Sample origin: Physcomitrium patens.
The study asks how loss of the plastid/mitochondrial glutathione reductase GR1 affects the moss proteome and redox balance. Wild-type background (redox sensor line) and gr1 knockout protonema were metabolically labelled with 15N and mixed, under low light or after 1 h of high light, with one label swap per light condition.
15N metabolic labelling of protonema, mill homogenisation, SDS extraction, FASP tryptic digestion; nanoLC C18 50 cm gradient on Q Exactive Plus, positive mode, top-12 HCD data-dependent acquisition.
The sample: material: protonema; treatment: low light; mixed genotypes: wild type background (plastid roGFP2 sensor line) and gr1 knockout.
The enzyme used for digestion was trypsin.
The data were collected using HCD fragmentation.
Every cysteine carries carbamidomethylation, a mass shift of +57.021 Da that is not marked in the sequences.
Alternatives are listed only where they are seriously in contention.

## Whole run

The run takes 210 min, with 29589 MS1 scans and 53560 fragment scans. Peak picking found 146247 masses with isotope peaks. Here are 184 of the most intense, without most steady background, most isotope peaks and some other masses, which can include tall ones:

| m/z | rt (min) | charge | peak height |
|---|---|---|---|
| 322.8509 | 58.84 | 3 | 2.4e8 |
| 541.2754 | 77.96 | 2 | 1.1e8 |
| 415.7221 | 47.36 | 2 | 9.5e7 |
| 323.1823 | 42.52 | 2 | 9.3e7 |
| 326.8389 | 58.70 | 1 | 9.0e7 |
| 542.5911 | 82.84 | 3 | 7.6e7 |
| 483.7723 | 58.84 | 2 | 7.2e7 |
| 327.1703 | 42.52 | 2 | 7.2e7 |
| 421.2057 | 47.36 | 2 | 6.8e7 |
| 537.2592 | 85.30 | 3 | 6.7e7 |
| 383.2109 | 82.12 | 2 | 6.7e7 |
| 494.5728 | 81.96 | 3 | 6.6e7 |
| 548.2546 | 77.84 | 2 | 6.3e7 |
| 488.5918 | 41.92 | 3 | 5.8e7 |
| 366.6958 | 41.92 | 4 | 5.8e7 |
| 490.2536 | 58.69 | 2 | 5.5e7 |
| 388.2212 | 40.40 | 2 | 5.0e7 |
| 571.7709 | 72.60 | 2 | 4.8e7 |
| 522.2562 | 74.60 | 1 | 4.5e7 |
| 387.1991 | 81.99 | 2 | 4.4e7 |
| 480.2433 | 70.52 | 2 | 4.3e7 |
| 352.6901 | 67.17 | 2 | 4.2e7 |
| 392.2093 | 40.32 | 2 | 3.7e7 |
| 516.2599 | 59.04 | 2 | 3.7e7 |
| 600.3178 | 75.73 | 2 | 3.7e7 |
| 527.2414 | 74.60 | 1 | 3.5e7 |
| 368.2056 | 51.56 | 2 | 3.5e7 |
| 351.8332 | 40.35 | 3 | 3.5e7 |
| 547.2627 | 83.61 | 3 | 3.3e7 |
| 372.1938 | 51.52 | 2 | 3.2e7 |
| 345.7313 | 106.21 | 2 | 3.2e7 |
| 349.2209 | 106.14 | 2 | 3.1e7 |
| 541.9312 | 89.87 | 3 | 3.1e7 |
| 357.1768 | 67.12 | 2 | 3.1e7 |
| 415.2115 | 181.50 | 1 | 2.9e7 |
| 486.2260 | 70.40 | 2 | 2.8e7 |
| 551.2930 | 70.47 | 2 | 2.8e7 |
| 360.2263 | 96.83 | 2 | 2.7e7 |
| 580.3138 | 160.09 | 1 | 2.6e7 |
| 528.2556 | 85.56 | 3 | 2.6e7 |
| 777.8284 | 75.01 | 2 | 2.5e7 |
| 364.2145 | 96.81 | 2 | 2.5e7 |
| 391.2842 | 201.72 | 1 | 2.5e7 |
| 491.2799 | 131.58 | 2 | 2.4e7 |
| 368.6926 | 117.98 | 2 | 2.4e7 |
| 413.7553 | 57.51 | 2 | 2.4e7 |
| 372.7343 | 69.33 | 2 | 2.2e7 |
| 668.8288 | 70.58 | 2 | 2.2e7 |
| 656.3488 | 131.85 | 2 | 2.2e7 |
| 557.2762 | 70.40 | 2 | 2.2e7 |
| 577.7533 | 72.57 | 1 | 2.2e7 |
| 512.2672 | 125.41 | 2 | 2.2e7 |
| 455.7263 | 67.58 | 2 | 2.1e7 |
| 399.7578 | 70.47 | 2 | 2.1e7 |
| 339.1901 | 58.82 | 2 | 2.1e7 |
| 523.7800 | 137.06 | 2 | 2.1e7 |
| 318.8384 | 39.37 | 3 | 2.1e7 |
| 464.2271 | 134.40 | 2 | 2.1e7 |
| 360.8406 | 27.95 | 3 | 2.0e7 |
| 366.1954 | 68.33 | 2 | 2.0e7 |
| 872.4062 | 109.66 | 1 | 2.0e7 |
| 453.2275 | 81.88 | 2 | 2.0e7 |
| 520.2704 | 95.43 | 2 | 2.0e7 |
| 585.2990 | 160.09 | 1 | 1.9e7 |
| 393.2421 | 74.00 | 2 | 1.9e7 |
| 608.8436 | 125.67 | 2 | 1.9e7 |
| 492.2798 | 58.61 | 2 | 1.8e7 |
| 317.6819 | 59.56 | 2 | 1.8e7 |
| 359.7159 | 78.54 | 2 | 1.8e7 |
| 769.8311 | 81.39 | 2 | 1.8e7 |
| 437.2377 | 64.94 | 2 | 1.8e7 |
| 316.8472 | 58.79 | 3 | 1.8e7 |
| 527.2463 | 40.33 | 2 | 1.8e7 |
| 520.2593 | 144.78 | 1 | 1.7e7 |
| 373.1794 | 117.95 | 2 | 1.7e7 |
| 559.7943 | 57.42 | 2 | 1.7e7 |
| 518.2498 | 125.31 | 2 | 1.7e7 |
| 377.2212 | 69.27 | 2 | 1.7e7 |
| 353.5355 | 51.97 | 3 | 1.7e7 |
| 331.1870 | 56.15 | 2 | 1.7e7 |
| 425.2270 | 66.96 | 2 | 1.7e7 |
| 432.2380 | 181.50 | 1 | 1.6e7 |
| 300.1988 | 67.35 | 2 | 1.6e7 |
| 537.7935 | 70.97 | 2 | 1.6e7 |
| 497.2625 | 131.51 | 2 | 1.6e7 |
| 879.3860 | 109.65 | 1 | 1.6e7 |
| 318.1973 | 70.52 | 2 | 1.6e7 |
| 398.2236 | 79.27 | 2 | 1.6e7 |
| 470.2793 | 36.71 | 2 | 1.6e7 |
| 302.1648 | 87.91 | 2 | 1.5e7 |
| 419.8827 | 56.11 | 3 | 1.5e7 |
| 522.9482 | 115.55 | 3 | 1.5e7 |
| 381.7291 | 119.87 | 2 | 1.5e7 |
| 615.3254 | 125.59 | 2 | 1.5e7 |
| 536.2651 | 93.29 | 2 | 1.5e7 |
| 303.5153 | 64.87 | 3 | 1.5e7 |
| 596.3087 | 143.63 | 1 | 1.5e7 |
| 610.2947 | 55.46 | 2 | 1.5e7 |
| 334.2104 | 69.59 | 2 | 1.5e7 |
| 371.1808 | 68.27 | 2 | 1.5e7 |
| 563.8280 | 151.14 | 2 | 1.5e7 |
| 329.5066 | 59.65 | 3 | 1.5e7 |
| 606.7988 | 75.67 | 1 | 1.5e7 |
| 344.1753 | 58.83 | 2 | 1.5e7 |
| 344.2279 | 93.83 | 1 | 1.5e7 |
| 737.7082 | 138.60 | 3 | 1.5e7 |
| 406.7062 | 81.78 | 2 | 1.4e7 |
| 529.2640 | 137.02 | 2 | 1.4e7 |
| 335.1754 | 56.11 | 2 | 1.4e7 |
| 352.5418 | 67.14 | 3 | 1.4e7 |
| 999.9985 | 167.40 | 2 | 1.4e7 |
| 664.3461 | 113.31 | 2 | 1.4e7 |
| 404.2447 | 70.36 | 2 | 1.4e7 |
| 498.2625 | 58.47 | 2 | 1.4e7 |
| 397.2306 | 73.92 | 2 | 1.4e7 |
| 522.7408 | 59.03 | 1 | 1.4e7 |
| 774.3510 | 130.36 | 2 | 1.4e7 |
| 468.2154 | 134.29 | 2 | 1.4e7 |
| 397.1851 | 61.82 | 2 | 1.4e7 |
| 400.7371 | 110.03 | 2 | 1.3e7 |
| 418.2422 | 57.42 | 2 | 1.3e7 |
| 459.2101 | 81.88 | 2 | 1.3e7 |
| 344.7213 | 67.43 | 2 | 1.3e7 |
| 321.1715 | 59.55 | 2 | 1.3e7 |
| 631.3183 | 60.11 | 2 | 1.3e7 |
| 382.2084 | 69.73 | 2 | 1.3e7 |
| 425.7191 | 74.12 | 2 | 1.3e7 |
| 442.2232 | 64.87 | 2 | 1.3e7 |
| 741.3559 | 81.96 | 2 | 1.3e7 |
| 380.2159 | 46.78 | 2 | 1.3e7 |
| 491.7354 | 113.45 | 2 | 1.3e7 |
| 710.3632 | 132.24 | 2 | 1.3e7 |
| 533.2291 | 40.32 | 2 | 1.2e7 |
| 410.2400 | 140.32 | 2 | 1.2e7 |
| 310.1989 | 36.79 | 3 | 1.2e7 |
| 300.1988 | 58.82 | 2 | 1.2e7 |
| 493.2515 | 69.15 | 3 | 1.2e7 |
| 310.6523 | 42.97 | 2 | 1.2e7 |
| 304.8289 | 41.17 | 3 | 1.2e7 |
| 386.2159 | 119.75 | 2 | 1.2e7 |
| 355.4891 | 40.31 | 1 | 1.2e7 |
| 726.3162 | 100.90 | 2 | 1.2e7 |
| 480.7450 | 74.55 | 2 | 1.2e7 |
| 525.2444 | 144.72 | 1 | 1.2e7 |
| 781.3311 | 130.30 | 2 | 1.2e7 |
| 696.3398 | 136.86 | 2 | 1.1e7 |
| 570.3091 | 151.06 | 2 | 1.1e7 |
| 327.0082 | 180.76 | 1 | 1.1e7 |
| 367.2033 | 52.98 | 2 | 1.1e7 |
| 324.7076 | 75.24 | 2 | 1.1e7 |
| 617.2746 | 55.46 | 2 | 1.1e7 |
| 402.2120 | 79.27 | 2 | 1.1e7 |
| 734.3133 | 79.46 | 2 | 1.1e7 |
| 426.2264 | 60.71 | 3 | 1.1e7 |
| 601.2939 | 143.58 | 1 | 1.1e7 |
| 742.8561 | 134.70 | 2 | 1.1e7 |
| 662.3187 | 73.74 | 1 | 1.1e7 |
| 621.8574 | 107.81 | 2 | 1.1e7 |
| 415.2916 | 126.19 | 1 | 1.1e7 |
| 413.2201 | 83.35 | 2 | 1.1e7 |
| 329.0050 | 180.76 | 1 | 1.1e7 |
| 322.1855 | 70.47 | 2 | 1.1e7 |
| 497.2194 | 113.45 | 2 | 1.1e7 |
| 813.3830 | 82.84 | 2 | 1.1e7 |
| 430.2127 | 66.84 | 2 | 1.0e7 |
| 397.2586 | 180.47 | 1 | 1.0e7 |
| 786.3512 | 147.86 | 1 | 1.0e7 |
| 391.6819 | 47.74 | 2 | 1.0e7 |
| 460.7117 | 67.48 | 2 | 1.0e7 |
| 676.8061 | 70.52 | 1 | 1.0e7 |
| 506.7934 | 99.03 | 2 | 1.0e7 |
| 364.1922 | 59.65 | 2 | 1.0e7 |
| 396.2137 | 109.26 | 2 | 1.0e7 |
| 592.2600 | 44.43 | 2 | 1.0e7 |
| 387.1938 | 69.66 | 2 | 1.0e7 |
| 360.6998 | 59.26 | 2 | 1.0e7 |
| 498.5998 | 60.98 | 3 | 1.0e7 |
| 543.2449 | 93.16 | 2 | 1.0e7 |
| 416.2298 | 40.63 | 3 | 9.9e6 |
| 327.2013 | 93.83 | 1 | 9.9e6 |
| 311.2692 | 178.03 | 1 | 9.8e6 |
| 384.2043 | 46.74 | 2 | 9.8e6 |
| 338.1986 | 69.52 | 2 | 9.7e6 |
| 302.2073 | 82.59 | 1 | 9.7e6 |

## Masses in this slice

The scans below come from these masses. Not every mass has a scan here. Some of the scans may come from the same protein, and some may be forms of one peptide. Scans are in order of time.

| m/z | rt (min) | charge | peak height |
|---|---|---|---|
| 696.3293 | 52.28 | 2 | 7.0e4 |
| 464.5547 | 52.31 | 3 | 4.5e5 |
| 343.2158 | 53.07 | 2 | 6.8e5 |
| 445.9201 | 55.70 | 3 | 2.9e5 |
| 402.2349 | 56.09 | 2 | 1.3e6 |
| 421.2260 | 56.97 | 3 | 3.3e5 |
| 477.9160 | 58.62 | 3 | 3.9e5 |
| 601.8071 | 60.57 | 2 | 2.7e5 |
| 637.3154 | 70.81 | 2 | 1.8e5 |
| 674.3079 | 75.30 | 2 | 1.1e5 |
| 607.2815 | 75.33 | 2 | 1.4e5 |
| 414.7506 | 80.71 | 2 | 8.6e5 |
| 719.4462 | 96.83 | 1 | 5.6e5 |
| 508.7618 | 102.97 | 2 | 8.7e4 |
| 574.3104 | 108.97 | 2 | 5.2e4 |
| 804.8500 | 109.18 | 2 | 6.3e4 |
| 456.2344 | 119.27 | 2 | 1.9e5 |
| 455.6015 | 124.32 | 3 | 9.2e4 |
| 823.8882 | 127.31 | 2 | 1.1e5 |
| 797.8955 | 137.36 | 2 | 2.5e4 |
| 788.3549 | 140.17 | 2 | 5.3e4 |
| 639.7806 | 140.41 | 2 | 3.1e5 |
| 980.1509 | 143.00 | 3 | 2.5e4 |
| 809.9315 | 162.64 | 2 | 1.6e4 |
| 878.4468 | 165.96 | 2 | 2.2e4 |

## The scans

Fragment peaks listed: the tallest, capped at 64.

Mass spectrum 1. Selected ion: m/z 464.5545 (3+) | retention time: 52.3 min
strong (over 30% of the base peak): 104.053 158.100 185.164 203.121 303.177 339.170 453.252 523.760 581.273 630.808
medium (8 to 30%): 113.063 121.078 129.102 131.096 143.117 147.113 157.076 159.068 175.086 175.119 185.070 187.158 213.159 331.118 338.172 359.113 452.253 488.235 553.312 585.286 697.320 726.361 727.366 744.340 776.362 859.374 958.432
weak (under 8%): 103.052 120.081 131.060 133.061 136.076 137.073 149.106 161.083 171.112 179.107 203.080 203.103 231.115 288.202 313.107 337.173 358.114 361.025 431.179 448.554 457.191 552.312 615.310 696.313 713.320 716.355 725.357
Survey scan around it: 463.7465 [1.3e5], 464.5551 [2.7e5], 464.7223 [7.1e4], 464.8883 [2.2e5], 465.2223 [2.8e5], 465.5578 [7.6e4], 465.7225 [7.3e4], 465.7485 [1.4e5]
Interpretation: MVDNRPFNDQR
Assignment confidence: firm
Ions assigned:
- y2, 303.177
- a2, 203.121
- y9^2+, 581.273
- immonium M, 104.053
- y8^2+, 523.760
- y10^2+, 630.808
- y6, 776.362
- y1, 175.119
- b2, 231.115
- immonium F, 120.081
- b6-NH3, 696.313

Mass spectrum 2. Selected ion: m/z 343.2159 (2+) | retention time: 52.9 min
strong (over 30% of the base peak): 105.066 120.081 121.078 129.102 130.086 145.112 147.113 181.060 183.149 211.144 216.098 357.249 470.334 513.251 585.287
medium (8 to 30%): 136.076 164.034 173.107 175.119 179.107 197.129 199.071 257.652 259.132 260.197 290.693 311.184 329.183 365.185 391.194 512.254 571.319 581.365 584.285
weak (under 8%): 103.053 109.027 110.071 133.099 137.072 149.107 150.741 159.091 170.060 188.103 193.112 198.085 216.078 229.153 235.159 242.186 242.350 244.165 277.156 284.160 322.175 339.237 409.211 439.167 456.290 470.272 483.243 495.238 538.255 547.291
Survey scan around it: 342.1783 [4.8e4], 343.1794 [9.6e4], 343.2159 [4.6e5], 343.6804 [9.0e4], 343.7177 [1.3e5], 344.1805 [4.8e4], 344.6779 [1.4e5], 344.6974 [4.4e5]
Interpretation: SAGIPLK
Assignment confidence: fair
Ions assigned:
- b3, 216.098
- y3, 357.249
- y4, 470.334
- y1, 147.113
- y1-H2O, 129.102
- y1-NH3, 130.086
- y6-NH3, 581.365
- y2, 260.197
- b4, 329.183
- y3-H2O, 339.237
- b3-H2O, 198.085
- a3, 188.103
- y2-H2O, 242.186

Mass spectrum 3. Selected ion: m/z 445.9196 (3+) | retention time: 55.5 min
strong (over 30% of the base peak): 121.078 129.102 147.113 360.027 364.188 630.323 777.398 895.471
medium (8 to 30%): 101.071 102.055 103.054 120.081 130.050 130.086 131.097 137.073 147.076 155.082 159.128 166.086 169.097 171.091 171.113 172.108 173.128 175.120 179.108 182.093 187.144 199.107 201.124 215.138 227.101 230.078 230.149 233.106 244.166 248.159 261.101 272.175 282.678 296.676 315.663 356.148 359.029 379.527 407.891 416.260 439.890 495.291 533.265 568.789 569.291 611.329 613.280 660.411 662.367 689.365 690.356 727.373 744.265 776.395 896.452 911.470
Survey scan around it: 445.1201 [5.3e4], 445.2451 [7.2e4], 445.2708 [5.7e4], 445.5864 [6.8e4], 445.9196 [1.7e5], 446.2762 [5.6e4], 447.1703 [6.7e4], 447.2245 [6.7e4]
Interpretation: LPTKPAPPSEAAR selected as M+1
Assignment confidence: firm
Ions assigned:
- y6, 630.323
- y7^2+, 364.188
- y9, 895.471
- y1, 175.120
- y12^3+, 407.891
- y5, 533.265
- immonium E, 102.055
- y6^2+, 315.663
- y7, 727.373
- y12^2+, 611.329

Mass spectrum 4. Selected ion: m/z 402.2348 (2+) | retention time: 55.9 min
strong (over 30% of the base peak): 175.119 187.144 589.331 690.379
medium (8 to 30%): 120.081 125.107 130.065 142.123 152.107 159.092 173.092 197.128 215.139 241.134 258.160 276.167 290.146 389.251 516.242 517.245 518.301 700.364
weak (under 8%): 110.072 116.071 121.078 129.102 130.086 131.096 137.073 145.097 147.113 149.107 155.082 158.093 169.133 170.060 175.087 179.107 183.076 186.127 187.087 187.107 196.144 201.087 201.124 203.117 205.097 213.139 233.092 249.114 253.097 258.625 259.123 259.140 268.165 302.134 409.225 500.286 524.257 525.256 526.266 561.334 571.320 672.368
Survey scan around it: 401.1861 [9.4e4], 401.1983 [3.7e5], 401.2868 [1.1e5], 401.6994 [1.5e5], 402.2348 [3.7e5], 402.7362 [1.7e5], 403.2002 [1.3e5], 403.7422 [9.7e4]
Interpretation: LTAEITR
Assignment confidence: firm
Ions assigned:
- y5, 589.331
- y6, 690.379
- a2, 187.144
- y1, 175.119
- y3, 389.251
- b2-H2O, 197.128
- b2, 215.139
- int TA, 173.092
- y2, 276.167
- int TA-CO, 145.097
- y1-NH3, 158.093
- y2-NH3, 259.140
- b3-H2O, 268.165
- y5-H2O, 571.320
- y6-H2O, 672.368
- int AE-H2O, 183.076
- int TAE, 302.134
- int TA-H2O, 155.082
- int AE, 201.087
- y4-H2O, 500.286

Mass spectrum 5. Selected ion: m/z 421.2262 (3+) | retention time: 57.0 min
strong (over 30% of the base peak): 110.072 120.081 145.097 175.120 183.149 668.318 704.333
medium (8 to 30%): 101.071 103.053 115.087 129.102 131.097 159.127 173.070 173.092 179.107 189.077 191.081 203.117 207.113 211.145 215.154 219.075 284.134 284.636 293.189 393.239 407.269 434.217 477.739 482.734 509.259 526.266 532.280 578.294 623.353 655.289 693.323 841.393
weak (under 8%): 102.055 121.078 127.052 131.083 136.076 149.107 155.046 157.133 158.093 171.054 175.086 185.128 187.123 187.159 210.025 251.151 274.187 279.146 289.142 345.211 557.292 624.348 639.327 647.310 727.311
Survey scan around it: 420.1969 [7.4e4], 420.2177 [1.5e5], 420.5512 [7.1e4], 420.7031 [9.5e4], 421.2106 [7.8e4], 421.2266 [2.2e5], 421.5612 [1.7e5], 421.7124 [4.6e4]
Interpretation: PLPIHGDGSNVR
Assignment confidence: firm
Ions assigned:
- a2, 183.149
- immonium H, 110.072
- y7, 704.333
- y1, 175.120
- y10^2+, 526.266
- b2, 211.145
- y8, 841.393
- y5, 532.280
- y9^2+, 477.739
- y1-NH3, 158.093
- y6, 647.310
- y2, 274.187

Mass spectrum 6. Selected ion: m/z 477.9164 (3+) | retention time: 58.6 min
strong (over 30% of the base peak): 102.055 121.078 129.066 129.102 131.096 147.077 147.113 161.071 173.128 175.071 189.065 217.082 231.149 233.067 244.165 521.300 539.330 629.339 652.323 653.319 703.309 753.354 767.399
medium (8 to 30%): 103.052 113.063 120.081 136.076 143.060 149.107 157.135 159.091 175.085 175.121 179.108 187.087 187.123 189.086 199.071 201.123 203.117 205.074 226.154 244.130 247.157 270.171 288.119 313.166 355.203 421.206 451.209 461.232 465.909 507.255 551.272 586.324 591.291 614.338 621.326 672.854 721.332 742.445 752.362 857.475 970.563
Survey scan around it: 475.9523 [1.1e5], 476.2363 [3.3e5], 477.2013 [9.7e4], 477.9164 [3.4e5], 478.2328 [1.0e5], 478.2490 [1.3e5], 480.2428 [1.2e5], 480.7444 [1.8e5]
Interpretation: SSSEAIDKEIQPK
Assignment confidence: firm
Ions assigned:
- a2, 147.077
- y2, 244.165
- immonium E, 102.055
- y11^2+, 629.339
- y1-H2O, 129.102
- y9^2+, 521.300
- b2, 175.071
- y1, 147.113
- int SEA, 288.119
- y7, 857.475
- y12^2+, 672.854
- y2-H2O, 226.154
- y6, 742.445
- y8, 970.563

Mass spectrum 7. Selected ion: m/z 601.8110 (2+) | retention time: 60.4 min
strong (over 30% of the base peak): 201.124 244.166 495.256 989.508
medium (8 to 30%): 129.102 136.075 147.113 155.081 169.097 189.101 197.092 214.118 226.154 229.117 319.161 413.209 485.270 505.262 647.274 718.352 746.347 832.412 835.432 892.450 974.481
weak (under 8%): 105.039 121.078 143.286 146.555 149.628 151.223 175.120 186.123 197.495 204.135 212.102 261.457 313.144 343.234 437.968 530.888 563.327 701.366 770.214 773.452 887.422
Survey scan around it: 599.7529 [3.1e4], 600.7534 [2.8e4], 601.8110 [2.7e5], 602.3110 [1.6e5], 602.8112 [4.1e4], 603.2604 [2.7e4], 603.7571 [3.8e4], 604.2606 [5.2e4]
Interpretation: VNPGGSQGYVPK
Assignment confidence: firm
Ions assigned:
- y10^2+, 495.256
- y2, 244.166
- y10, 989.508
- b2, 214.118
- y9, 892.450
- y1-H2O, 129.102
- b2-NH3, 197.092
- y1, 147.113
- y8, 835.432
- y2-H2O, 226.154
- immonium Y, 136.075
- int PG, 155.081
- a2, 186.123
- int NP, 212.102
- y3, 343.234

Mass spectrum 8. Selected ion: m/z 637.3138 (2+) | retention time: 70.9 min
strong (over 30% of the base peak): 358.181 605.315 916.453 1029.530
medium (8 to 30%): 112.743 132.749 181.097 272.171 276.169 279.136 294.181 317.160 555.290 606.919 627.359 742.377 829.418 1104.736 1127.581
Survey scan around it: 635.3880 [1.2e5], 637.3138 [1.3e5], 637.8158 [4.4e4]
Interpretation: M(+15.99)PISSDLQNPR
Assignment confidence: firm
Ions assigned:
- y8, 916.453
- prec-CH4SO^2+, 605.315
- b3, 358.181
- y9, 1029.530
- y5, 627.359
- y6, 742.377
- b2-CH4SO, 181.097
- y2, 272.171
- y7, 829.418
- y10-NH3^2+, 555.290
- b3-CH4SO, 294.181

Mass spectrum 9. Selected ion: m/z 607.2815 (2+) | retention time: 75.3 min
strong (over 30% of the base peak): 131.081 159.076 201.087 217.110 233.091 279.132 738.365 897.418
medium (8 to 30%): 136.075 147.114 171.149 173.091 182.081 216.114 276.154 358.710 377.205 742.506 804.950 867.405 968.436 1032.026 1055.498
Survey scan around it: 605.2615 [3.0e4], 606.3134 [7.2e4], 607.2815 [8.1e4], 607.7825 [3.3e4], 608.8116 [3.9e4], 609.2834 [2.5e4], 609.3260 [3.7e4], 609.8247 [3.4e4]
Interpretation: no confident match

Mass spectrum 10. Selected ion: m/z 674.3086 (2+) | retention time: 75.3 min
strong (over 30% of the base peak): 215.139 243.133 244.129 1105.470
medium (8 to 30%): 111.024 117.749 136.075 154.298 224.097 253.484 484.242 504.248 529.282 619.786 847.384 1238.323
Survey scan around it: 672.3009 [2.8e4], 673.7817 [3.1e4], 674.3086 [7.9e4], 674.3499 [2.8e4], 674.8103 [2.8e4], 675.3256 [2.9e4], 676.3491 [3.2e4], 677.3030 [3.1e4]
Interpretation: LENGSTFDSSYK
Assignment confidence: good
Ions assigned:
- a2, 215.139
- y10, 1105.470
- b2, 243.133
- y7, 847.384
- y4, 484.242
- immonium Y, 136.075

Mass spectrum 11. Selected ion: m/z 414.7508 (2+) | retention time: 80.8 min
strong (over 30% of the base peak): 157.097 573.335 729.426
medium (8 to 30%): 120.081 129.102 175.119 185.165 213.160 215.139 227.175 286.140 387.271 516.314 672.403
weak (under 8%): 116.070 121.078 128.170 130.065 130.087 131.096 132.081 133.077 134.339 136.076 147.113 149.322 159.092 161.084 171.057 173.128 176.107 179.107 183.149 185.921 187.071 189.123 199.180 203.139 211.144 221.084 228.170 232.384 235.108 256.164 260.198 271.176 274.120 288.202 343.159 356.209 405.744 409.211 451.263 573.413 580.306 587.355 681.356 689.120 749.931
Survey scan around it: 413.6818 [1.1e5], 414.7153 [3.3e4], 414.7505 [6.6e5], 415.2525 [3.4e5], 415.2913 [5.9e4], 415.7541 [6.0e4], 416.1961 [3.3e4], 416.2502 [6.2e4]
Interpretation: VGVGEVIR
Assignment confidence: firm
Ions assigned:
- y5, 573.335
- y7, 729.426
- b2, 157.097
- a2, 129.102
- y6, 672.403
- y1, 175.119
- y3, 387.271
- y4, 516.314
- int VI-CO, 185.165
- int VI, 213.160
- int VGE, 286.140
- y2, 288.202
- y2-NH3, 271.176
- int GE, 187.071
- b3, 256.164
- int GVGE, 343.159
- prec-H2O^2+, 405.744
- y7-H2O^2+, 356.209
- a3, 228.170

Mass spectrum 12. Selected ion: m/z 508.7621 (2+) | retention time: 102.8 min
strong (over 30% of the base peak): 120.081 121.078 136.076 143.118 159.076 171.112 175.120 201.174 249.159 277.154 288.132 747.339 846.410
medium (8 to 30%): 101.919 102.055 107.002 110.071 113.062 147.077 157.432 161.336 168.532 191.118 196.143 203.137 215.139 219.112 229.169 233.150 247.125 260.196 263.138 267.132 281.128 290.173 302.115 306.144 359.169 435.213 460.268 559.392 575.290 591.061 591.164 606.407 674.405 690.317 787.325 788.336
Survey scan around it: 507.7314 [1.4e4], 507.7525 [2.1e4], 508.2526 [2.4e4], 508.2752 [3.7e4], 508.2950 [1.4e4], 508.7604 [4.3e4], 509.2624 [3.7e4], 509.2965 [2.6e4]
Interpretation: AVVGDDWVR
Assignment confidence: firm
Ions assigned:
- a2, 143.118
- y7, 846.410
- y6, 747.339
- b2, 171.112
- y1, 175.120
- y3, 460.268
- y4, 575.290
- y5, 690.317

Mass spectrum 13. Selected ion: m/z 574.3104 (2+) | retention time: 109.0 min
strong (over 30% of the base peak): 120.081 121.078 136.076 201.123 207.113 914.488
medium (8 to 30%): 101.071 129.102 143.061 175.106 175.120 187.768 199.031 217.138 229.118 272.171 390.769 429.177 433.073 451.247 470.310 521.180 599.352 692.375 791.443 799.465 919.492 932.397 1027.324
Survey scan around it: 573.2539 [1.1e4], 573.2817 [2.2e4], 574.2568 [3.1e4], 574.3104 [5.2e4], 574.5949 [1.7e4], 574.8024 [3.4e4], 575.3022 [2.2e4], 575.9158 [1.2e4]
Interpretation: VEQVEQFIR
Assignment confidence: good
Ions assigned:
- a2, 201.123
- immonium F, 120.081
- y7, 919.492
- y1, 175.120
- b2, 229.118
- immonium Q, 101.071
- y7-H2O^2+, 451.247
- y6, 791.443
- y5, 692.375

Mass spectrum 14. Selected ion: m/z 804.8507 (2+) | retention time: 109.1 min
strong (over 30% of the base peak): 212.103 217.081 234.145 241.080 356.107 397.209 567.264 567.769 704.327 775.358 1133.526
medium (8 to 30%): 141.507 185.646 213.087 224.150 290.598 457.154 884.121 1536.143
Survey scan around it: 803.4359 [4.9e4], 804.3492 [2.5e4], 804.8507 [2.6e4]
Interpretation: EEDTPNFAGSYYSK selected as M+1
Assignment confidence: good
Ions assigned:
- y10, 1133.526
- y10^2+ isotope, 567.769
- y2, 234.145
- int PN, 212.103
- y10^2+, 567.264
- y7, 775.358
- int DT, 217.081
- b3-H2O, 356.107
- b2-H2O, 241.080
- y6, 704.327
- y3, 397.209
- b4-H2O, 457.154

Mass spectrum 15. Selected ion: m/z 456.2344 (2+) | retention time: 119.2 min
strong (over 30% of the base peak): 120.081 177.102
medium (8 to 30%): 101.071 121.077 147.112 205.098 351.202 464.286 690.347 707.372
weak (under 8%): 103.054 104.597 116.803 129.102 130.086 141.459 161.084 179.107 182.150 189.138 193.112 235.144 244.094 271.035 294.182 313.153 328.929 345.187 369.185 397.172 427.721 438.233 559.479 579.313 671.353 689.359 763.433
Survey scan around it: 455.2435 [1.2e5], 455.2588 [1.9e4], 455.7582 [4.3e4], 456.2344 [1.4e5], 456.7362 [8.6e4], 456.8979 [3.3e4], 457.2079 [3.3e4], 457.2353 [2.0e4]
Interpretation: GFQDLGFK
Assignment confidence: firm
Ions assigned:
- immonium F, 120.081
- a2, 177.102
- y6-NH3, 690.347
- b2, 205.098
- y6, 707.372
- immonium Q, 101.071
- y4, 464.286
- y3, 351.202
- y1, 147.112
- y5, 579.313
- y6-H2O^2+, 345.187
- y1-NH3, 130.086
- y6-H2O, 689.359
- y1-H2O, 129.102
- int QD, 244.094
- y2, 294.182
- y7^2+, 427.721

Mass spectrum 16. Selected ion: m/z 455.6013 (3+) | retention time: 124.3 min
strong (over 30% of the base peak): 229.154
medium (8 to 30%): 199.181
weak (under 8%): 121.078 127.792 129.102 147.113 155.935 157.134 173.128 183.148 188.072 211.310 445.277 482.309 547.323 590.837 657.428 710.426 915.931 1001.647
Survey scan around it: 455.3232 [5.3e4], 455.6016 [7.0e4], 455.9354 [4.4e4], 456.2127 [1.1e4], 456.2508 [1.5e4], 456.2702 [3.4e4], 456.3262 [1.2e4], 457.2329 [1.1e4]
Interpretation: IASGLEHLVGAGLK
Assignment confidence: good
Ions assigned:
- a2, 157.134
- y12^2+, 590.837
- y11^2+, 547.323
- y1, 147.113
- y7, 657.428
- y5, 445.277
- y1-H2O, 129.102

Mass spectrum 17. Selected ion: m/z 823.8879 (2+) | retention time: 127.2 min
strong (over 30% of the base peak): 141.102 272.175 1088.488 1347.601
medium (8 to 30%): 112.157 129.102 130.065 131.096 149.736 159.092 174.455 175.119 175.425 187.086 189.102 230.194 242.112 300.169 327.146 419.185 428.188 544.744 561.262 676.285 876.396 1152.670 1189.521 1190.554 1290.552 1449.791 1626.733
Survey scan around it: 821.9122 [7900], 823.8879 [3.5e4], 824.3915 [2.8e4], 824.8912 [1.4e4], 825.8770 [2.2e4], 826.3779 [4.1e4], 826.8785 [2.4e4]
Interpretation: IWGTTPDSIDAAEDR
Assignment confidence: firm
Ions assigned:
- y10, 1088.488
- y13, 1347.601
- a2, 272.175
- b2, 300.169
- y8, 876.396
- immonium W, 159.092
- y5, 561.262
- y11, 1189.521
- y10^2+, 544.744
- y6, 676.285
- y12, 1290.552
- y3, 419.185
- y1, 175.119

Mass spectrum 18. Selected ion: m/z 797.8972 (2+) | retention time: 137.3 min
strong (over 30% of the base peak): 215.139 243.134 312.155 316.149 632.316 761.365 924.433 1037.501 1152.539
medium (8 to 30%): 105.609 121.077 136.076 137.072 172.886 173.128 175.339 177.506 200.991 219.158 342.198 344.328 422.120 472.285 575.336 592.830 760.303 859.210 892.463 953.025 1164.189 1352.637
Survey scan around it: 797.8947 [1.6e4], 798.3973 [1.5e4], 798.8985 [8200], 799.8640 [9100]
Interpretation: LESLDLYECPVTR
Assignment confidence: firm
Ions assigned:
- y7, 924.433
- b2, 243.134
- b3-H2O, 312.155
- y9, 1152.539
- a2, 215.139
- y8, 1037.501
- y5, 632.316
- y6, 761.365
- int SLD, 316.149
- y11, 1352.637
- immonium Y, 136.076
- y4, 472.285

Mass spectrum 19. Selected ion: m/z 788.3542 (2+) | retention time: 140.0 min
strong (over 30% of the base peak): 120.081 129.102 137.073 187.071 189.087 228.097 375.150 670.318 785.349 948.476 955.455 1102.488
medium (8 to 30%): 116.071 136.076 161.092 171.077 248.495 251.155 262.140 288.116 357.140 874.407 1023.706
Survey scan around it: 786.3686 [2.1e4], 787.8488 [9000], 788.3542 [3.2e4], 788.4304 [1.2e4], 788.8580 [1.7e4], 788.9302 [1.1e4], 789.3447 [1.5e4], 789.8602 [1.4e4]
Interpretation: STGEVM(+15.99)GIDFNFDK
Assignment confidence: firm
Ions assigned:
- y8, 955.455
- y9, 1102.488
- y5, 670.318
- int GE, 187.071
- b2, 189.087
- b3-H2O, 228.097
- y1-H2O, 129.102
- b4, 375.150
- y6, 785.349
- immonium F, 120.081
- b4-H2O, 357.140
- y2, 262.140
- b2-H2O, 171.077
- int TGE, 288.116
- a2, 161.092

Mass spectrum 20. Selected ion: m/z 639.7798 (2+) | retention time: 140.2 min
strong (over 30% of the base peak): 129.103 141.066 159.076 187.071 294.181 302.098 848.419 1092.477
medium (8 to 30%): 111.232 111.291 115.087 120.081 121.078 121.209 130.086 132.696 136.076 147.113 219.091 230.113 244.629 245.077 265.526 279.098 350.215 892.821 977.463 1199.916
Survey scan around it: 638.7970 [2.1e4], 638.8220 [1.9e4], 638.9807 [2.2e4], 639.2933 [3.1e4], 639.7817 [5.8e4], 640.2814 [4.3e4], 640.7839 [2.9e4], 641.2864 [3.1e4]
Interpretation: ADDEYDYLFK
Assignment confidence: firm
Ions assigned:
- b2, 187.071
- b3, 302.098
- a2, 159.076
- y2, 294.181
- y6, 848.419
- y1-H2O, 129.103
- y8, 1092.477
- immonium F, 120.081
- int DE, 245.077
- immonium Y, 136.076
- int YD, 279.098
- y1-NH3, 130.086
- y1, 147.113
- y7, 977.463

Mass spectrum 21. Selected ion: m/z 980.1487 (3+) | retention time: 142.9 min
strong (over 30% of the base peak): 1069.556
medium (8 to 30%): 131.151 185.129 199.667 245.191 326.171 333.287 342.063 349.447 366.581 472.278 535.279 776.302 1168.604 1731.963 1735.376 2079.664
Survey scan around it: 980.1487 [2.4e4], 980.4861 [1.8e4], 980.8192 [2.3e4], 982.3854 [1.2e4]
Interpretation: ALASEENTTEGPGQGTNIVPLDSNAPDLK
Assignment confidence: tentative
Ions assigned:
- y10, 1069.556
- y10^2+, 535.279
- y4, 472.278
- b2, 185.129
- int PLD, 326.171

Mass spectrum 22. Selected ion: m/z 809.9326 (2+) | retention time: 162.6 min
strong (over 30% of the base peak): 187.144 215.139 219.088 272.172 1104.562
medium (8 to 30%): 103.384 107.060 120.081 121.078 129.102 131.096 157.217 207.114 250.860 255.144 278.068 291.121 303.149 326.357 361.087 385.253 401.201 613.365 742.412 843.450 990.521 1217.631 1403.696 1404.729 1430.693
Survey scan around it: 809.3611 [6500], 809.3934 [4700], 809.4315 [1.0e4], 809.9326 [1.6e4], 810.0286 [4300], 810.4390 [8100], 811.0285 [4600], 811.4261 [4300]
Interpretation: TLADLNFTEEVIPR selected as M+1
Assignment confidence: firm
Ions assigned:
- a2, 187.144
- b2, 215.139
- y2, 272.172
- y9, 1104.562
- y8, 990.521
- y7, 843.450
- b4, 401.201
- y12, 1403.696
- y3, 385.253
- y10, 1217.631
- y6, 742.412
- y2-NH3, 255.144
- immonium F, 120.081
- y5, 613.365

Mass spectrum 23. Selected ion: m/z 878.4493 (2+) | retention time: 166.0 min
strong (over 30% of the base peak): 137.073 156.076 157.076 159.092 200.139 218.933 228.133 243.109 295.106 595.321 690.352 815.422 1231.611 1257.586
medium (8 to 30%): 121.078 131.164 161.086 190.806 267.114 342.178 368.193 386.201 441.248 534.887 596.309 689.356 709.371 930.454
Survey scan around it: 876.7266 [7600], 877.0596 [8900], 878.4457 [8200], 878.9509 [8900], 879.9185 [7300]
Interpretation: NLTGIWNFTNPGVVSH
Assignment confidence: firm
Ions assigned:
- y6, 595.321
- y11, 1257.586
- a2, 200.139
- b2, 228.133
- y2, 243.109
- immonium W, 159.092
- y1, 156.076
- b4-H2O, 368.193
- y7, 709.371
- y3, 342.178
- b4, 386.201
- y4, 441.248

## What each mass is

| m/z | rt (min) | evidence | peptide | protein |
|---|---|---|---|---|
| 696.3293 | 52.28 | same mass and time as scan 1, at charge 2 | MVDNRPFNDQR | UDP-glucose 4,6-dehydratase (A0A2K1IDV2) |
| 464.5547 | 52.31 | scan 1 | MVDNRPFNDQR | UDP-glucose 4,6-dehydratase (A0A2K1IDV2) |
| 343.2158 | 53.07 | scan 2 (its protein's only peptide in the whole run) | SAGIPLK (uncertain) | Uncharacterized protein (A0A7I4D6G5), if the peptide is right (rests on one peptide) |
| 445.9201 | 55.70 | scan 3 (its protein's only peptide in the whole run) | LPTKPAPPSEAAR selected as M+1 | Hyaluronan/mRNA-binding protein domain-containing protein (A9SND7) (rests on one peptide) |
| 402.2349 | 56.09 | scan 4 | LTAEITR | NAD(P)H dehydrogenase (quinone) (A9S819) |
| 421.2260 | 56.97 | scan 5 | PLPIHGDGSNVR | UDP-glucose 4,6-dehydratase (A0A2K1IDV2) |
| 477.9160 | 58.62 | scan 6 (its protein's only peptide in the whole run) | SSSEAIDKEIQPK | MBD domain-containing protein (A9T1G2) (rests on one peptide) |
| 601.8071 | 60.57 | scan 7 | VNPGGSQGYVPK | UDP-glucose 4,6-dehydratase (A0A2K1IDV2) |
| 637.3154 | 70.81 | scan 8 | M(+15.99)PISSDLQNPR | UDP-glucose 4,6-dehydratase (A0A2K1IDV2) |
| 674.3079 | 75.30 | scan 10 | LENGSTFDSSYK | peptidylprolyl isomerase (A0A2K1L6P4) |
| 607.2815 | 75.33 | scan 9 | unlabelled | - |
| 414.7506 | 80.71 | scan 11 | VGVGEVIR | peptidylprolyl isomerase (A0A2K1L6P4) |
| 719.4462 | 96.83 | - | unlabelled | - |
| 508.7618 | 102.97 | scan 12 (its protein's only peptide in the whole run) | AVVGDDWVR | Exocyst subunit Exo70 family protein (A0A7I4DX76) (rests on one peptide) |
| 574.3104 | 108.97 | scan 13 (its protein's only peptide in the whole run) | VEQVEQFIR | Signal recognition particle receptor subunit beta (A0A7I4DKL2) (rests on one peptide) |
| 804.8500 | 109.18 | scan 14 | EEDTPNFAGSYYSK selected as M+1 | UDP-glucose 4,6-dehydratase (A0A2K1IDV2) |
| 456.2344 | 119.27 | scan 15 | GFQDLGFK | Carbamoyl phosphate synthase arginine-specific large chain, chloroplastic (A0A2K1L282) |
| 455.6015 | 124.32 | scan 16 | IASGLEHLVGAGLK | U2A'/phosphoprotein 32 family A C-terminal domain-containing protein (A0A2K1L2X3) |
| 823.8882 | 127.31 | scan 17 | IWGTTPDSIDAAEDR | Carbamoyl phosphate synthase arginine-specific large chain, chloroplastic (A0A2K1L282) |
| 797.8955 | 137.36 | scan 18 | LESLDLYECPVTR | U2A'/phosphoprotein 32 family A C-terminal domain-containing protein (A0A2K1L2X3) |
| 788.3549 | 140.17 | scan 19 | STGEVM(+15.99)GIDFNFDK | Carbamoyl phosphate synthase arginine-specific large chain, chloroplastic (A0A2K1L282) |
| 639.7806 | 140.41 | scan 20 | ADDEYDYLFK | Rab11/RabA-family small GTPase (A9SJB2) |
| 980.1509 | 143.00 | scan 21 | ALASEENTTEGPGQGTNIVPLDSNAPDLK (uncertain) | Rab11/RabA-family small GTPase (A9SJB2), if the peptide is right |
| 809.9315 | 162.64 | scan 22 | TLADLNFTEEVIPR selected as M+1 | a variant or close relative of Carbamoyl phosphate synthase arginine-specific large chain, chloroplastic (A0A2K1L282) |
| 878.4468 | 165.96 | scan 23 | NLTGIWNFTNPGVVSH | UDP-glucose 4,6-dehydratase (A0A2K1IDV2) |

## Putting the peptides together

- Scans 1, 5, 7, 8, 14 and 23: 6 peptides of UDP-glucose 4,6-dehydratase (LOC112277341, A0A2K1IDV2). These scans cover residues 2-13, 218-229, 285-295, 528-541, 563-573 and 609-624 of its 696 residues.
- Scans 10 and 11: 2 peptides of peptidylprolyl isomerase (LOC112287365, A0A2K1L6P4). These scans cover residues 136-147 and 156-163 of its 224 residues.
- Scans 15, 17, 19 and 22: 4 peptides of Carbamoyl phosphate synthase arginine-specific large chain, chloroplastic (LOC112275723, A0A2K1L282) or of its close relatives.
- Scans 16 and 18: 2 peptides of U2A'/phosphoprotein 32 family A C-terminal domain-containing protein (LOC112278791, A0A2K1L2X3). These scans cover residues 95-108 and 134-146 of its 450 residues.